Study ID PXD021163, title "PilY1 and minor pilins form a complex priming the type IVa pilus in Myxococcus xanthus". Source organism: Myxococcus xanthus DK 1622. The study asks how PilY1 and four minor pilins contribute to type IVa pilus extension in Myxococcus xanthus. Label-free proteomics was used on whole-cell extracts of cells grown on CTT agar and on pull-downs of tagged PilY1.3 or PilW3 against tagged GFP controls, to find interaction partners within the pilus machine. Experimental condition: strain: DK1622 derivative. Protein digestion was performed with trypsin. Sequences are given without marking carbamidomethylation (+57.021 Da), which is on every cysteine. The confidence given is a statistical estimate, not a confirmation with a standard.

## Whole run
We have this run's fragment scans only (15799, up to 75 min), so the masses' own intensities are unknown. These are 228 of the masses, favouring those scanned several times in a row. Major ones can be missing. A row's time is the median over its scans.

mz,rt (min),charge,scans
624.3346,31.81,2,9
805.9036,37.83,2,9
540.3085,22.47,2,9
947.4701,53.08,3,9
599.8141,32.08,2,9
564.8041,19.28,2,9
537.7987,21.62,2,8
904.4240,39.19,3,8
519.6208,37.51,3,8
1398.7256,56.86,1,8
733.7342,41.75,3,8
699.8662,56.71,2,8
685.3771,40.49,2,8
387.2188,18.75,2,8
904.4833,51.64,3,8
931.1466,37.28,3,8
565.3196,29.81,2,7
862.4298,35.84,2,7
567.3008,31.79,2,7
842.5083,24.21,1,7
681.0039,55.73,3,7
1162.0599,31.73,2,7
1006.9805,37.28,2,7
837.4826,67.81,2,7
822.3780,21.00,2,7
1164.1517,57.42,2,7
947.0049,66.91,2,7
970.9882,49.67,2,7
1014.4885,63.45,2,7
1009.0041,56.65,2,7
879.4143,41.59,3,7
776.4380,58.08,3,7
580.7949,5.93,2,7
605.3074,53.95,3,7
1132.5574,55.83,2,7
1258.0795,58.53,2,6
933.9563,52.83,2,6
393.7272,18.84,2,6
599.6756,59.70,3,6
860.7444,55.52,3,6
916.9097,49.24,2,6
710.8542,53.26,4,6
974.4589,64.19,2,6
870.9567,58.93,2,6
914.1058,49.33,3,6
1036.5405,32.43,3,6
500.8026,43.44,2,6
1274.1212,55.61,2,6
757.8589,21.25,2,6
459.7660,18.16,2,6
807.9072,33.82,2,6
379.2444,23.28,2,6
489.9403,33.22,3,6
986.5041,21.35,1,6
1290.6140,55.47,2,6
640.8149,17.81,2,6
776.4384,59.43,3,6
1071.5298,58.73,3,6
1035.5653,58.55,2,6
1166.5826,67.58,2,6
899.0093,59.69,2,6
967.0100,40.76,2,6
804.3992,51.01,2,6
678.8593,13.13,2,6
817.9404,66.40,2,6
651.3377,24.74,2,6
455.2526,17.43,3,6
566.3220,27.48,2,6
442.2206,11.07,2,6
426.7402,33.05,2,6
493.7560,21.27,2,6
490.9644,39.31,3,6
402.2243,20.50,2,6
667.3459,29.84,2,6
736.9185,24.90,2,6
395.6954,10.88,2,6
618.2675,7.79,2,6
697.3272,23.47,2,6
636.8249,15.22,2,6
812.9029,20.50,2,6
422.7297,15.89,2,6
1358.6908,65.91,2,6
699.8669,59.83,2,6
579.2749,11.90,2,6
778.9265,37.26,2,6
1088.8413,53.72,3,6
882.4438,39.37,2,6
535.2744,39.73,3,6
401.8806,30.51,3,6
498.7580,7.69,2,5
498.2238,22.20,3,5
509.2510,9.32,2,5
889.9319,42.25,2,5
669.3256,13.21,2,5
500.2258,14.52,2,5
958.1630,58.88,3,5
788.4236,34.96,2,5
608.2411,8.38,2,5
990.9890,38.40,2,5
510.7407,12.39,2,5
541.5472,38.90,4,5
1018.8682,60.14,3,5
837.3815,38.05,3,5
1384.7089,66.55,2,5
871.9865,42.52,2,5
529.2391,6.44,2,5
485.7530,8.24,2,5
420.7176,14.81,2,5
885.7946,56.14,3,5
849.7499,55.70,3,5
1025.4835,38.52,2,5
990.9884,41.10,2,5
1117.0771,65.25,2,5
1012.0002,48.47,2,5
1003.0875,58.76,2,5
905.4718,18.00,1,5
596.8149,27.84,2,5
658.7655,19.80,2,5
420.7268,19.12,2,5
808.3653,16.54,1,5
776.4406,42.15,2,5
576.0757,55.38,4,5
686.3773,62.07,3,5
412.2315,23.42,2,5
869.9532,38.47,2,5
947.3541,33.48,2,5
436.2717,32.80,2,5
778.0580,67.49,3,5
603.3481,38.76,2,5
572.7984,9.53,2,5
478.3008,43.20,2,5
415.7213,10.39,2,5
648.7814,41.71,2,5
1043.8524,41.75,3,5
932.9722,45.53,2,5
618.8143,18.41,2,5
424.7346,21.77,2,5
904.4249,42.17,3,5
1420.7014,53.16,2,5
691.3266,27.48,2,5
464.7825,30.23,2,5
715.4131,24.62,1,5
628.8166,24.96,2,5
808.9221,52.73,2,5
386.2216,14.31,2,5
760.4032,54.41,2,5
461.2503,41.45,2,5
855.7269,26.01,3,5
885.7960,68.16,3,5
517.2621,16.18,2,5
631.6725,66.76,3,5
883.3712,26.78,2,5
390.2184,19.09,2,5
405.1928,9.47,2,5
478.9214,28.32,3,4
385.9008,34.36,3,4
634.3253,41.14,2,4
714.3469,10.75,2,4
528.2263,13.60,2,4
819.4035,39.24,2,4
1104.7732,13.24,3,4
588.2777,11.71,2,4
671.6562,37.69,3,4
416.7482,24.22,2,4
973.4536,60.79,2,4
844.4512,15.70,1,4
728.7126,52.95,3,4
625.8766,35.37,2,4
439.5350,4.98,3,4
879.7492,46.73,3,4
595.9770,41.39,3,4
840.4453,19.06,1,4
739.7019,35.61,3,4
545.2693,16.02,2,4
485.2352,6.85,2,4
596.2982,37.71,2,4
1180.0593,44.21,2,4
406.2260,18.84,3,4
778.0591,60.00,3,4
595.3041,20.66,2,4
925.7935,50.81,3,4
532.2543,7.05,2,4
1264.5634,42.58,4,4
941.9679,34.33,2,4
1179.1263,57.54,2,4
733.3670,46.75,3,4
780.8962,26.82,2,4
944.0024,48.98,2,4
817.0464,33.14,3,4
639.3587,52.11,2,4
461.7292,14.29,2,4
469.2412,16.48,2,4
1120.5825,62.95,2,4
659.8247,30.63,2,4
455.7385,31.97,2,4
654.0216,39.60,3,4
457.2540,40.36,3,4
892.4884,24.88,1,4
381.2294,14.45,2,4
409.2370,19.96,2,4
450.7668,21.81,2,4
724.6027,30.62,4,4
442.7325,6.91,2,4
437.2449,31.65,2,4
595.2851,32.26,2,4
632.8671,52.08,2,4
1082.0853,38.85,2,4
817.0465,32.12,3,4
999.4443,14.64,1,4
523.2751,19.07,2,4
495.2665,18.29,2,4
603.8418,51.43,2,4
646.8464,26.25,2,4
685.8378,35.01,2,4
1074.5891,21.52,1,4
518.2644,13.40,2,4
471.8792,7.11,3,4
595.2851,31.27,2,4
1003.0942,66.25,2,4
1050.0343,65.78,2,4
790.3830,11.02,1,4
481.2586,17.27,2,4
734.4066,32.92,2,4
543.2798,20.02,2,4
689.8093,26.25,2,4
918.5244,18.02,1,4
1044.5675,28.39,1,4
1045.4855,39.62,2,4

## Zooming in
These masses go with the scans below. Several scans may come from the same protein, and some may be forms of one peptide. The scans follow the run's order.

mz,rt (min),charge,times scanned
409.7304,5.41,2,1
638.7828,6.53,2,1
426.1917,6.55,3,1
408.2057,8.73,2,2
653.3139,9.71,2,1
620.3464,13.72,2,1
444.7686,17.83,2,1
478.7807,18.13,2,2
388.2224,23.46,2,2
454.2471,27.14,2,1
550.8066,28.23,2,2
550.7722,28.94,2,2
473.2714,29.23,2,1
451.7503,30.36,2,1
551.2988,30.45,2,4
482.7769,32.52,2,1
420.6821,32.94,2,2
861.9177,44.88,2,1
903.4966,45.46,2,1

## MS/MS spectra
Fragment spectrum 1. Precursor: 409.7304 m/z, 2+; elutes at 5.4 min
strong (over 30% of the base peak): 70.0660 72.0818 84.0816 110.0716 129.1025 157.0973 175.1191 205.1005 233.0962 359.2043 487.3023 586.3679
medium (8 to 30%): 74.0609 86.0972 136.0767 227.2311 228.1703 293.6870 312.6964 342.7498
Labelled peaks: 175.1191 (y1 +R), 359.2043 (y3 +PS), 487.3023 (y4 +K), 586.3679 (y5 +V), 293.6870 (y5^2+), 233.0962 (b2 +TM), 74.0609 (a1), 205.1005 (a2), 228.1703 (VK internal), 70.0660 (immonium P), 72.0818 (immonium V), 84.0816 (immonium K-NH3)
Candidate peptides: {"TMVKPSR": 0.99}

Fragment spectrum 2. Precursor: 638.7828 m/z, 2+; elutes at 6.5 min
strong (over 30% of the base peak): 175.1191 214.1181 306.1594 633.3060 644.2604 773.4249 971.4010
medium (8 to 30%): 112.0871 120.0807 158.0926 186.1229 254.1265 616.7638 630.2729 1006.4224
Labelled peaks: 175.1191 (y1 +R), 306.1594 (y2 +M), 633.3060 (y5 +TPE), 1006.4224 (y8 +EED), 644.2604 (b5), 971.4010 (b8 +TPE), 158.0926 (y1-NH3), 254.1265 (b2-NH3), 630.2729 (p-NH3^2+), 112.0871 (immonium R-NH3)
Candidate peptides: {"NREEDTPEMR": 0.90}

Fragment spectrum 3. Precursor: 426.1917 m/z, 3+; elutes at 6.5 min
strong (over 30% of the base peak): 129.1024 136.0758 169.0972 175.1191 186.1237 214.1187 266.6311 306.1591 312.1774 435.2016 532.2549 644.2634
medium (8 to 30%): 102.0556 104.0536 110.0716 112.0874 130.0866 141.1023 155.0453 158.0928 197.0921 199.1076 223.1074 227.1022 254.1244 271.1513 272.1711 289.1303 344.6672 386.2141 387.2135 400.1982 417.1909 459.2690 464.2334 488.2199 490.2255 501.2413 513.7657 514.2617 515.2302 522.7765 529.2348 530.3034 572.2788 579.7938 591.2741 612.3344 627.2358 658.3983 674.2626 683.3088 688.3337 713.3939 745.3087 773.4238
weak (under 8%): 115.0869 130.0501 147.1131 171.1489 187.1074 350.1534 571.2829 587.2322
The same neutral mass as scan 2, at another charge and at about the same time. Shared peaks include that scan's b5, y1 and y2.
Labelled peaks: 175.1191 (y1 +R), 306.1591 (y2 +M), 435.2016 (y3 +E), 532.2549 (y4 +P), 266.6311 (y4^2+), 271.1513 (b2 +NR), 400.1982 (b3 +E), 529.2348 (b4 +E), 644.2634 (b5 +D), 745.3087 (b6 +T), 158.0928 (y1-NH3), 289.1303 (y2-NH3), 417.1909 (y3-H2O), 515.2302 (y4-NH3), 254.1244 (b2-NH3), 627.2358 (b5-NH3), 501.2413 (a4), 199.1076 (TP internal), 227.1022 (PE internal), 102.0556 (immonium E), 104.0536 (immonium M), 112.0874 (immonium R-NH3)
Candidate peptides: {"NREEDTPEMR": 0.99}

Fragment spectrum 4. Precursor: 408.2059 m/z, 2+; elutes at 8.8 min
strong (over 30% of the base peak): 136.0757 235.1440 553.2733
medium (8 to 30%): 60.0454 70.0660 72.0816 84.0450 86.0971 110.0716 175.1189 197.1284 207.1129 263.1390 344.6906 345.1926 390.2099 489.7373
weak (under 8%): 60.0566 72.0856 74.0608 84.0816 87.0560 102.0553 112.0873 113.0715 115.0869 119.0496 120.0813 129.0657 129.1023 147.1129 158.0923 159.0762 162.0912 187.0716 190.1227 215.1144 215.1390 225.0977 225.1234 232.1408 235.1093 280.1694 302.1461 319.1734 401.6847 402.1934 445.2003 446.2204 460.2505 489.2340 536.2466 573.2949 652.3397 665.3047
Labelled peaks: 175.1189 (y1 +R), 232.1408 (y2 +G), 319.1734 (y3 +S), 390.2099 (y4 +A), 553.2733 (y5 +Y), 652.3397 (y6 +V), 263.1390 (b2 +YV), 158.0923 (y1-NH3), 215.1144 (y2-NH3), 302.1461 (y3-NH3), 536.2466 (y5-NH3), 235.1440 (a2), 159.0762 (AS internal), 207.1129 (YA-CO internal), 235.1093 (YA internal), 60.0454 (immonium S), 72.0816 (immonium V), 112.0873 (immonium R-NH3), 136.0757 (immonium Y)
Candidate peptides: {"YVYASGR": 0.99}

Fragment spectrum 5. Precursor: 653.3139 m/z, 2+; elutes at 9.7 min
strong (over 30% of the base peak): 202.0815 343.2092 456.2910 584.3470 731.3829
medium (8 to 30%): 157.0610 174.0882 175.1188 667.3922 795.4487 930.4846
Labelled peaks: 175.1188 (y1 +R), 343.2092 (y3 +PA), 456.2910 (y4 +L), 584.3470 (y6 +GA), 731.3829 (y7 +M[Oxidation]), 930.4846 (y9 +AQ), 202.0815 (b2 +NS), 795.4487 (y8-CH4SO), 174.0882 (a2)
Candidate peptides: {"NSSSAQM[Oxidation]GALPAR": 0.99}

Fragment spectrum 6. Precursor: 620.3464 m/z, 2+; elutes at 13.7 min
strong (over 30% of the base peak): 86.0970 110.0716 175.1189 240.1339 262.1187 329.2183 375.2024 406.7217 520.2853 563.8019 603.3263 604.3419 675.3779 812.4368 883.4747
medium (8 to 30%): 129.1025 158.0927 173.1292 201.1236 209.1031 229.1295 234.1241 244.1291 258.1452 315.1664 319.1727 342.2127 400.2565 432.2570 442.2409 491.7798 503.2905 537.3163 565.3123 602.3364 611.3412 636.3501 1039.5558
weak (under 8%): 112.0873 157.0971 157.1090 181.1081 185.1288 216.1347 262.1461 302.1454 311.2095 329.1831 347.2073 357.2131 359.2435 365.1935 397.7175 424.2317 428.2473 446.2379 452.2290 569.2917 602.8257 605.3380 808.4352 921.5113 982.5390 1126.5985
Labelled peaks: 175.1189 (y1 +R), 319.1727 (y3 +GS), 432.2570 (y4 +I), 503.2905 (y5 +A), 604.3419 (y6 +T), 675.3779 (y7 +A), 812.4368 (y8 +H), 406.7217 (y8^2+), 883.4747 (y9 +A), 442.2409 (y9^2+), 982.5390 (y10 +V), 491.7798 (y10^2+), 1039.5558 (y11 +G), 520.2853 (y11^2+), 1126.5985 (y12 +S), 563.8019 (y12^2+), 201.1236 (b2 +LS), 258.1452 (b3 +G), 357.2131 (b4 +V), 428.2473 (b5 +A), 565.3123 (b6 +H), 636.3501 (b7 +A), 808.4352 (b9 +TA), 921.5113 (b10 +I), 157.1090 (y1-H2O), 158.0927 (y1-NH3), 302.1454 (y3-NH3), 397.7175 (y8-H2O^2+), 240.1339 (b3-H2O), 173.1292 (a2), 329.2183 (a4), 400.2565 (a5), 537.3163 (a6), 611.3412 (p-H2O^2+), 129.1025 (GV-CO internal), 157.0971 (GV internal), 181.1081 (AH-CO internal), 185.1288 (AI internal), 209.1031 (AH internal), 244.1291 (SGV internal), 315.1664 (SGVA internal), 329.1831 (AIGS internal), 365.1935 (GVAH internal), 86.0970 (immonium L/I), 110.0716 (immonium H), 112.0873 (immonium R-NH3)
Candidate peptides: {"LSGVAHATAIGSR": 0.99}

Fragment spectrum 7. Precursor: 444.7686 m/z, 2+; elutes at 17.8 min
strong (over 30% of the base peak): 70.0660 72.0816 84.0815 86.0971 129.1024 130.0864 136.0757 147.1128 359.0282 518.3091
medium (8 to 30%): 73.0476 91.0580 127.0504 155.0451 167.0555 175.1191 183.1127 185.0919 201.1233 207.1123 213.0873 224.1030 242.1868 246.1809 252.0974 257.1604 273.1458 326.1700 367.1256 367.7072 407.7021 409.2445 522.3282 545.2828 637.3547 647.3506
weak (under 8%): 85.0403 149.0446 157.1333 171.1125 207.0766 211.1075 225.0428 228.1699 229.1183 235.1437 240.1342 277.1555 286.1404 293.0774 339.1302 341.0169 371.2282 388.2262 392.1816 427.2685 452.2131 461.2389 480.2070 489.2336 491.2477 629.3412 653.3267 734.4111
Labelled peaks: 147.1128 (y1 +K), 518.3091 (y4 +QRS), 647.3506 (y5 +E), 242.1868 (b2 +KL), 371.2282 (b3 +E), 129.1024 (y1-H2O), 130.0864 (y1-NH3), 629.3412 (y5-H2O), 84.0815 (immonium K-NH3), 86.0971 (immonium L/I)
Candidate peptides: {"KLEQRSK": 0.50}

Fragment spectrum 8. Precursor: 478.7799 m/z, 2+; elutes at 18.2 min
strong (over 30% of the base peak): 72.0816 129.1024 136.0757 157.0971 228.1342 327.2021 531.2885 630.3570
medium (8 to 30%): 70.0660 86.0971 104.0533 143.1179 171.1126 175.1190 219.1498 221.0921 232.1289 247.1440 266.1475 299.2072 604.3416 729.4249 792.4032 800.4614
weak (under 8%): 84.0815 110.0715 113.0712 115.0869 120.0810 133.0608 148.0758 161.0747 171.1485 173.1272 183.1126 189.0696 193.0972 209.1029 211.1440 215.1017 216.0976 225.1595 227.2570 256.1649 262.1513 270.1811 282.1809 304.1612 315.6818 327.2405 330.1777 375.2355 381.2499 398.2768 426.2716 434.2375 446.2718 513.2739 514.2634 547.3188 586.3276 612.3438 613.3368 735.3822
Labelled peaks: 175.1190 (y1 +R), 434.2375 (y4 +SAT), 531.2885 (y5 +P), 266.1475 (y5^2+), 630.3570 (y6 +V), 315.6818 (y6^2+), 729.4249 (y7 +V), 800.4614 (y8 +A), 157.0971 (b2 +GV), 228.1342 (b3 +A), 327.2021 (b4 +V), 426.2716 (b5 +V), 330.1777 (y3-NH3), 513.2739 (y5-H2O), 514.2634 (y5-NH3), 612.3438 (y6-H2O), 129.1024 (a2), 299.2072 (a4), 398.2768 (a5), 143.1179 (VA-CO internal), 171.1126 (VA internal), 270.1811 (VAV internal), 70.0660 (immonium P), 72.0816 (immonium V)
Candidate peptides: {"GVAVVPSATR": 0.99}
Probable second peptide in the scan: YGMGTAISR (2+), giving 221.0921 (b2), 262.1513 (y2), 375.2355 (y3), 446.2718 (y4), 547.3188 (y5), 604.3416 (y6), 735.3822 (y7), 792.4032 (y8)

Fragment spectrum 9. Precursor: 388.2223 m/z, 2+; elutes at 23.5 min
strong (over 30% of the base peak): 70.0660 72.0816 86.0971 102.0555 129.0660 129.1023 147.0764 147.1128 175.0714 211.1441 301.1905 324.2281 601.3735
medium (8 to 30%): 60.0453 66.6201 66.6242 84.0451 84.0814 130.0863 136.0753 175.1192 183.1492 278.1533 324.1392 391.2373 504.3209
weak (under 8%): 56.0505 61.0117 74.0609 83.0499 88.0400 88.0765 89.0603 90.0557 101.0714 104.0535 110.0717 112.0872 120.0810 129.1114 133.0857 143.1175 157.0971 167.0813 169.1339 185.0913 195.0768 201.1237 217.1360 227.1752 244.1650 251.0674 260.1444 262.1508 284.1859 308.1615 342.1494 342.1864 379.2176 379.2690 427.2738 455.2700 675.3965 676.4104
Labelled peaks: 147.1128 (y1 +K), 278.1533 (y2 +M), 391.2373 (y3 +L), 504.3209 (y4 +L), 601.3735 (y5 +P), 301.1905 (y5^2+), 175.0714 (b2 +SS), 129.1023 (y1-H2O), 130.0863 (y1-NH3), 260.1444 (y2-H2O), 60.0453 (a1), 147.0764 (a2), 379.2176 (p-H2O^2+), 157.0971 (SP-CO internal), 167.0813 (SP-H2O internal), 183.1492 (PL-CO internal), 185.0913 (SP internal), 211.1441 (PL internal), 227.1752 (LL internal), 324.2281 (PLL internal), 455.2700 (PLLM internal), 70.0660 (immonium P), 84.0814 (immonium K-NH3), 86.0971 (immonium L/I), 104.0535 (immonium M)
Candidate peptides: {"SSPLLMK": 0.99}

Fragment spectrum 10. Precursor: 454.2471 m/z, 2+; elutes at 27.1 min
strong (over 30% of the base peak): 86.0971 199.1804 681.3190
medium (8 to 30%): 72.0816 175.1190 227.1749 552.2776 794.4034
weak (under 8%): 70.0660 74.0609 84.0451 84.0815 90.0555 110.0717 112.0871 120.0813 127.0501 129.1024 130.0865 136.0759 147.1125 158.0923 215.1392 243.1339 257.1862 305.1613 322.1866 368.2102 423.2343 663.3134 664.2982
Labelled peaks: 175.1190 (y1 +R), 322.1866 (y2 +F), 423.2343 (y3 +T), 552.2776 (y4 +E), 681.3190 (y5 +E), 794.4034 (y6 +L), 227.1749 (b2 +LL), 158.0923 (y1-NH3), 305.1613 (y2-NH3), 663.3134 (y5-H2O), 664.2982 (y5-NH3), 199.1804 (a2), 215.1392 (LE-CO internal), 243.1339 (LE internal), 74.0609 (immonium T), 84.0451 (immonium E-H2O), 86.0971 (immonium L/I), 112.0871 (immonium R-NH3), 120.0813 (immonium F)
Candidate peptides: {"LLEETFR": 0.99}

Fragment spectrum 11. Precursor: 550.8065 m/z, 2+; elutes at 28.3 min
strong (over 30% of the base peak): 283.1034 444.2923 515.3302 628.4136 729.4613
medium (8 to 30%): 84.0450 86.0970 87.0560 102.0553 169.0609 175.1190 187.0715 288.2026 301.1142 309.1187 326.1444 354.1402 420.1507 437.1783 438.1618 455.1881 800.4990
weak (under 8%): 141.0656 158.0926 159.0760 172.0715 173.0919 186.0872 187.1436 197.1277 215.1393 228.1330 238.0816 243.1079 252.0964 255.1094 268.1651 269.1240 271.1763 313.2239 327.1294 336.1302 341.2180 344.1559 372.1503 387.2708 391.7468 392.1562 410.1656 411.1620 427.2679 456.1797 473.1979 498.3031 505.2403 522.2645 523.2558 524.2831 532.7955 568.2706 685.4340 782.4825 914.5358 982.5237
Labelled peaks: 175.1190 (y1 +R), 288.2026 (y2 +I), 387.2708 (y3 +V), 444.2923 (y4 +G), 515.3302 (y5 +A), 628.4136 (y6 +I), 729.4613 (y7 +T), 800.4990 (y8 +A), 914.5358 (y9 +N), 187.0715 (b2 +EG), 301.1142 (b3 +N), 372.1503 (b4 +A), 473.1979 (b5 +T), 158.0926 (y1-NH3), 271.1763 (y2-NH3), 427.2679 (y4-NH3), 498.3031 (y5-NH3), 782.4825 (y8-H2O), 391.7468 (y8-H2O^2+), 169.0609 (b2-H2O), 283.1034 (b3-H2O), 354.1402 (b4-H2O), 455.1881 (b5-H2O), 568.2706 (b6-H2O), 102.0553 (a1), 159.0760 (a2), 344.1559 (a4), 172.0715 (GN internal), 173.0919 (AT internal), 186.0872 (NA internal), 187.1436 (TI-CO internal), 197.1277 (TI-H2O internal), 215.1393 (TI internal), 228.1330 (AGV internal), 243.1079 (GNA internal), 341.2180 (IAGV internal), 84.0450 (immonium E-H2O), 86.0970 (immonium L/I), 87.0560 (immonium N)
Candidate peptides: {"EGNATIAGVIR": 0.99}

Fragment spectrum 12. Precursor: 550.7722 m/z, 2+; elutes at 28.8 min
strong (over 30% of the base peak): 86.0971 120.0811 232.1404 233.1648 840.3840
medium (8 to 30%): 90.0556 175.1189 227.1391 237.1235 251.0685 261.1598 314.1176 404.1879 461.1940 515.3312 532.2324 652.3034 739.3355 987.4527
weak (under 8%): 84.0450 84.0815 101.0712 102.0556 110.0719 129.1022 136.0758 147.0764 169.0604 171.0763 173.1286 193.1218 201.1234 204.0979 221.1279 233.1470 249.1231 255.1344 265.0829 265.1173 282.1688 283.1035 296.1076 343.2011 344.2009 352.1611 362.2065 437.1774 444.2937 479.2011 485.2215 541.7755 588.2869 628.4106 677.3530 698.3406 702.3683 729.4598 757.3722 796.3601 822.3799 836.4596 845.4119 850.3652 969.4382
Labelled peaks: 175.1189 (y1 +R), 232.1404 (y2 +G), 404.1879 (y4 +GD), 652.3034 (y6 +TF), 739.3355 (y7 +S), 840.3840 (y8 +T), 987.4527 (y9 +F), 261.1598 (b2 +IF), 362.2065 (b3 +T), 822.3799 (y8-H2O), 969.4382 (y9-H2O), 485.2215 (y9-H2O^2+), 233.1648 (a2), 221.1279 (FT-CO internal), 249.1231 (FT internal), 86.0971 (immonium L/I), 120.0811 (immonium F)
Candidate peptides: {"IFTSTFGDGR": 0.99}
Probable second peptide in the scan: EGNATIAGVIR (2+), giving 444.2937 (y4), 515.3312 (y5), 628.4106 (y6), 729.4598 (y7)

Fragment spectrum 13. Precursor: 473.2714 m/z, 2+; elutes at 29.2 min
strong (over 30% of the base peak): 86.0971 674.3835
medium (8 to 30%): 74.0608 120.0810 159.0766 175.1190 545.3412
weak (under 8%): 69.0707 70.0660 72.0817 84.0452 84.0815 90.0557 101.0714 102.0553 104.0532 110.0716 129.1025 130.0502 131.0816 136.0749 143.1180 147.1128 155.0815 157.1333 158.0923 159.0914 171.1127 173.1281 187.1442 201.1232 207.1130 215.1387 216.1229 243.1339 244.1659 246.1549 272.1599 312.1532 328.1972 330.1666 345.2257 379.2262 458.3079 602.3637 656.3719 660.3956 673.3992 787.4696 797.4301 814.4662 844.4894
Labelled peaks: no ion series assigned
Candidate peptides: none found

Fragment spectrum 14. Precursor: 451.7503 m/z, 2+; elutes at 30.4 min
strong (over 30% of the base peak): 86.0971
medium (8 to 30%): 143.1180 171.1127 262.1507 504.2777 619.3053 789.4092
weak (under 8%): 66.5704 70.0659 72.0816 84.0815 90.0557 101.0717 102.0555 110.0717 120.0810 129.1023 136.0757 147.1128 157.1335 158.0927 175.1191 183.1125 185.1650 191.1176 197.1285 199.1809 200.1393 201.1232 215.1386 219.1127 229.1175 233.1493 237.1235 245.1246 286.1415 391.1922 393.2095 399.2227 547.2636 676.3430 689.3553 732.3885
Labelled peaks: 175.1191 (y1 +R), 262.1507 (y2 +S), 391.1922 (y3 +E), 504.2777 (y4 +I), 619.3053 (y5 +D), 732.3885 (y6 +L), 789.4092 (y7 +G), 171.1127 (b2 +LG), 399.2227 (b4 +LD), 158.0927 (y1-NH3), 245.1246 (y2-NH3), 143.1180 (a2), 201.1232 (LD-CO internal), 229.1175 (LD internal), 286.1415 (GLD internal), 86.0971 (immonium L/I), 102.0555 (immonium E)
Candidate peptides: {"LGLDIESR": 0.99}

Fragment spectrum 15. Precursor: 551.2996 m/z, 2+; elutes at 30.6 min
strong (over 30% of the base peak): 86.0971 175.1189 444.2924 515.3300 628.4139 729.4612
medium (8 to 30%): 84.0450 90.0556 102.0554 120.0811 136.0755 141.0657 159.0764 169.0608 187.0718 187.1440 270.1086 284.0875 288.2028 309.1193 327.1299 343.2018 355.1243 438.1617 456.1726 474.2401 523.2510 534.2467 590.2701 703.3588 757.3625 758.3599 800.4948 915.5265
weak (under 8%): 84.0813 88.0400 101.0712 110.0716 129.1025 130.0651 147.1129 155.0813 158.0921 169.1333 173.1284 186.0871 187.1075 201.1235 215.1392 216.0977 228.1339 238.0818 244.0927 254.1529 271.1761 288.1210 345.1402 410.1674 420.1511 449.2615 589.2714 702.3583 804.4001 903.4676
Compared with scan 11, this peptide measures about 0.99 Da heavier. Recurring here: that scan's b2, y1, y2, y4, y5, y6, y7 and y8. Moved by the same mass: scan 11's y9 to 915.5265.
Labelled peaks: 175.1189 (y1 +R), 288.2028 (y2 +I), 444.2924 (y4 +GV), 515.3300 (y5 +A), 628.4139 (y6 +I), 729.4612 (y7 +T), 800.4948 (y8 +A), 915.5265 (y9 +N[Deamidated]), 187.0718 (b2 +EG), 158.0921 (y1-NH3), 271.1761 (y2-NH3), 449.2615 (y9-H2O^2+), 169.0608 (b2-H2O), 284.0875 (b3-H2O), 355.1243 (b4-H2O), 456.1726 (b5-H2O), 102.0554 (a1), 159.0764 (a2), 187.1440 (TI-CO internal), 215.1392 (TI internal), 228.1339 (AGV internal), 244.0927 (GN[Deamidated]A internal), 270.1086 (N[Deamidated]AT-H2O internal), 288.1210 (N[Deamidated]AT internal), 345.1402 (GN[Deamidated]AT internal), 84.0450 (immonium E-H2O), 86.0971 (immonium L/I)
Candidate peptides: {"EGN[Deamidated]ATIAGVIR": 0.99}

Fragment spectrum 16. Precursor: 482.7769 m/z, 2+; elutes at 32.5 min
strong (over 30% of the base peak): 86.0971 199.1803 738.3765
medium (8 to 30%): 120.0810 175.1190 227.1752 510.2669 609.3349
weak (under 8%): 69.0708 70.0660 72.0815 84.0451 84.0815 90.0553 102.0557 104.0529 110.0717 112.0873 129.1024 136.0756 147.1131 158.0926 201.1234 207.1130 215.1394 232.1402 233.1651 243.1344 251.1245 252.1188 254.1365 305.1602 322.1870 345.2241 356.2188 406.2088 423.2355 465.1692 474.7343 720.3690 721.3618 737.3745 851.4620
Labelled peaks: 175.1190 (y1 +R), 322.1870 (y2 +F), 423.2355 (y3 +T), 510.2669 (y4 +S), 609.3349 (y5 +V), 738.3765 (y6 +E), 851.4620 (y7 +I), 227.1752 (b2 +II), 356.2188 (b3 +E), 158.0926 (y1-NH3), 305.1602 (y2-NH3), 406.2088 (y3-NH3), 720.3690 (y6-H2O), 199.1803 (a2), 215.1394 (IE-CO internal), 243.1344 (IE internal), 72.0815 (immonium V), 84.0451 (immonium E-H2O), 86.0971 (immonium L/I), 102.0557 (immonium E), 112.0873 (immonium R-NH3), 120.0810 (immonium F)
Candidate peptides: {"IIEVSTFR": 0.99}

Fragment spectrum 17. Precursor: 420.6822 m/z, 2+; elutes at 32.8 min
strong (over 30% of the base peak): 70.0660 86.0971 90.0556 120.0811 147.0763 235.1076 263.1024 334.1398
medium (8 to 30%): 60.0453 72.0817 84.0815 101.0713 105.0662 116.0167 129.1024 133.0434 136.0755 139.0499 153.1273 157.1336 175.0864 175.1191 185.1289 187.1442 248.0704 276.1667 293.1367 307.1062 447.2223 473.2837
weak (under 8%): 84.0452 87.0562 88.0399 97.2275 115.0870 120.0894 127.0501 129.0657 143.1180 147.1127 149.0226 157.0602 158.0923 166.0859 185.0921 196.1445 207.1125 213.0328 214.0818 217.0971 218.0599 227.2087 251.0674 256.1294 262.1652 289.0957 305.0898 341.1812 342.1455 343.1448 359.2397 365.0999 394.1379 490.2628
Labelled peaks: 90.0556 (y1 +A), 147.0763 (y2 +G), 307.1062 (y3 +C), 394.1379 (y4 +S), 263.1024 (b2 +DF), 334.1398 (b3 +A), 447.2223 (b4 +L), 129.0657 (y2-H2O), 289.0957 (y3-H2O), 88.0399 (a1), 235.1076 (a2), 157.1336 (AL-CO internal), 185.1289 (AL internal), 218.0599 (CG internal), 248.0704 (SC internal), 305.0898 (SCG internal), 60.0453 (immonium S), 86.0971 (immonium L/I), 120.0811 (immonium F), 133.0434 (immonium C(cam))
Candidate peptides: {"DFALSCGA": 0.99}

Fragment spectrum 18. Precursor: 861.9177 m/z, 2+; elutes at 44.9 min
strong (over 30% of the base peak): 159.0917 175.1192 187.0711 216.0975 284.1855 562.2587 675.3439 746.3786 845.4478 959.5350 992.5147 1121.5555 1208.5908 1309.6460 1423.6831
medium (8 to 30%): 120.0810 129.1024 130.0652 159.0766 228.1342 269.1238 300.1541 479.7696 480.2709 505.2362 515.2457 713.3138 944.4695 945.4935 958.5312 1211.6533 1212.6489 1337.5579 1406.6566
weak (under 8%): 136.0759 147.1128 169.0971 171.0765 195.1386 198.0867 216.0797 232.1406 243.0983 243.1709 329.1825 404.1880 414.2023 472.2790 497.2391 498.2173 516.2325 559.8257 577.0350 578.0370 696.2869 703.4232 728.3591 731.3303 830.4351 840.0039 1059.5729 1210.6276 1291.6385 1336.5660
Labelled peaks: 175.1192 (y1 +R), 404.1880 (y3 +ND), 505.2362 (y4 +T), 562.2587 (y5 +G), 675.3439 (y6 +L), 746.3786 (y7 +A), 845.4478 (y8 +V), 992.5147 (y9 +F), 1121.5555 (y10 +E), 1208.5908 (y11 +S), 1309.6460 (y12 +T), 1423.6831 (y13 +N), 187.0711 (b2 +DA), 300.1541 (b3 +L), 414.2023 (b4 +N), 515.2457 (b5 +T), 1291.6385 (y12-H2O), 1406.6566 (y13-NH3), 497.2391 (b5-H2O), 498.2173 (b5-NH3), 713.3138 (b7-H2O), 159.0766 (a2), 198.0867 (NT-H2O internal), 216.0975 (NT internal), 228.1342 (LN internal), 329.1825 (LNT internal), 120.0810 (immonium F)
Candidate peptides: {"DALNTSEFVALGTNDR": 0.99}

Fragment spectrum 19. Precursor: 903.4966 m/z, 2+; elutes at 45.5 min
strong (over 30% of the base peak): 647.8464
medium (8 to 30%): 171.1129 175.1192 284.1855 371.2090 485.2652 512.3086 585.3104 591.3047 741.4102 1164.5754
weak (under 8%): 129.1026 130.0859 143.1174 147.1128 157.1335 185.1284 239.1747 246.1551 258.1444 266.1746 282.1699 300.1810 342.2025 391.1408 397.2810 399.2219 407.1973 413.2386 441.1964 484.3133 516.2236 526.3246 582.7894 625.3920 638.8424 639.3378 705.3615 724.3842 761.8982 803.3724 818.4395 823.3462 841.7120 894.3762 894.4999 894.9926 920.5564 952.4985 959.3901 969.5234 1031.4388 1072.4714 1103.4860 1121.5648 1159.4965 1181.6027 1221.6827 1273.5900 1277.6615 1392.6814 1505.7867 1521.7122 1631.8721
Labelled peaks: 175.1192 (y1 +R), 246.1551 (y2 +A), 585.3104 (y5 +PQN), 741.4102 (y6 +R), 969.5234 (y8 +LD), 485.2652 (y8^2+), 1181.6027 (y10 +PD), 591.3047 (y10^2+), 647.8464 (y11^2+ +I), 705.3615 (y12^2+ +D), 761.8982 (y13^2+ +I), 818.4395 (y14^2+ +I), 171.1129 (b2 +VA), 397.2810 (b4 +II), 512.3086 (b5 +D), 625.3920 (b6 +I), 1221.6827 (b11), 1631.8721 (b15), 724.3842 (y6-NH3), 952.4985 (y8-NH3), 1164.5754 (y10-NH3), 582.7894 (y10-NH3^2+), 1277.6615 (y11-NH3), 638.8424 (y11-H2O^2+), 639.3378 (y11-NH3^2+), 1392.6814 (y12-NH3), 143.1174 (a2), 484.3133 (a5), 894.4999 (p-H2O^2+), 157.1335 (AI-CO internal), 185.1284 (AI internal), 342.2025 (IID internal), 413.2386 (AIID internal), 441.1964 (DIPD internal)
Candidate peptides: {"VAIIDIPDLDRPQNAR": 0.99}

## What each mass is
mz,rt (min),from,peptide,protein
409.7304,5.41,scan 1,TMVKPSR,Uncharacterized protein (Q1CW98)
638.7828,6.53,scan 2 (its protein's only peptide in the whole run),NREEDTPEMR,DNA-binding protein (Q1CVK2) (rests on one peptide)
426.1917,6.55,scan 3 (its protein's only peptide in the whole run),NREEDTPEMR,DNA-binding protein (Q1CVK2) (rests on one peptide)
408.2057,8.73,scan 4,YVYASGR,Lipoprotein (Q1D7R8)
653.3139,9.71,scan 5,NSSSAQM[Oxidation]GALPAR,Lipoprotein (Q1D7R8)
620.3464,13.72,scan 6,LSGVAHATAIGSR,Lipoprotein (Q1D7R8)
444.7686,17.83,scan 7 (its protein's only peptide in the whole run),KLEQRSK (only a guess),"Tetratricopeptide repeat protein (Q1DBI6), if the peptide is right (rests on one peptide)"
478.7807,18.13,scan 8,GVAVVPSATR,Lipoprotein (Q1D7R8)
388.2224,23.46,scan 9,SSPLLMK,Protein ImpD (Q1D303)
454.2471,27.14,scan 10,LLEETFR,pcnB
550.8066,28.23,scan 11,EGNATIAGVIR,Uncharacterized protein (Q1CW98)
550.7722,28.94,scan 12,IFTSTFGDGR,Lipoprotein (Q1D7R8)
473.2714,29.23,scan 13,not assigned,-
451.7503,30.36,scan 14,LGLDIESR,pcnB
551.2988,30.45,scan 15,EGN[Deamidated]ATIAGVIR,Uncharacterized protein (Q1CW98)
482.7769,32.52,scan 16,IIEVSTFR,pcnB
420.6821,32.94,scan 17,DFALSCGA,Uncharacterized protein (Q1CW98)
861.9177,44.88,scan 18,DALNTSEFVALGTNDR,Lipoprotein (Q1D7R8)
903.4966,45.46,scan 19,VAIIDIPDLDRPQNAR,Lipoprotein (Q1D7R8)

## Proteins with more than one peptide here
- Scans 1, 11, 15 and 17: 3 peptides of Uncharacterized protein (MXAN_7212, Q1CW98). These scans cover residues 38-48, 80-86 and 141-148 of its 148 residues.
- Scans 4, 5, 6, 8, 12, 18 and 19: 7 peptides of Lipoprotein (MXAN_3102, Q1D7R8). These scans cover residues 275-323, 353-362 and 488-513 of its 538 residues.
- Scans 10, 14 and 16: 3 peptides of Poly(A) polymerase I (pcnB, Q1D9A9). These scans cover residues 192-199, 297-304 and 324-330 of its 548 residues.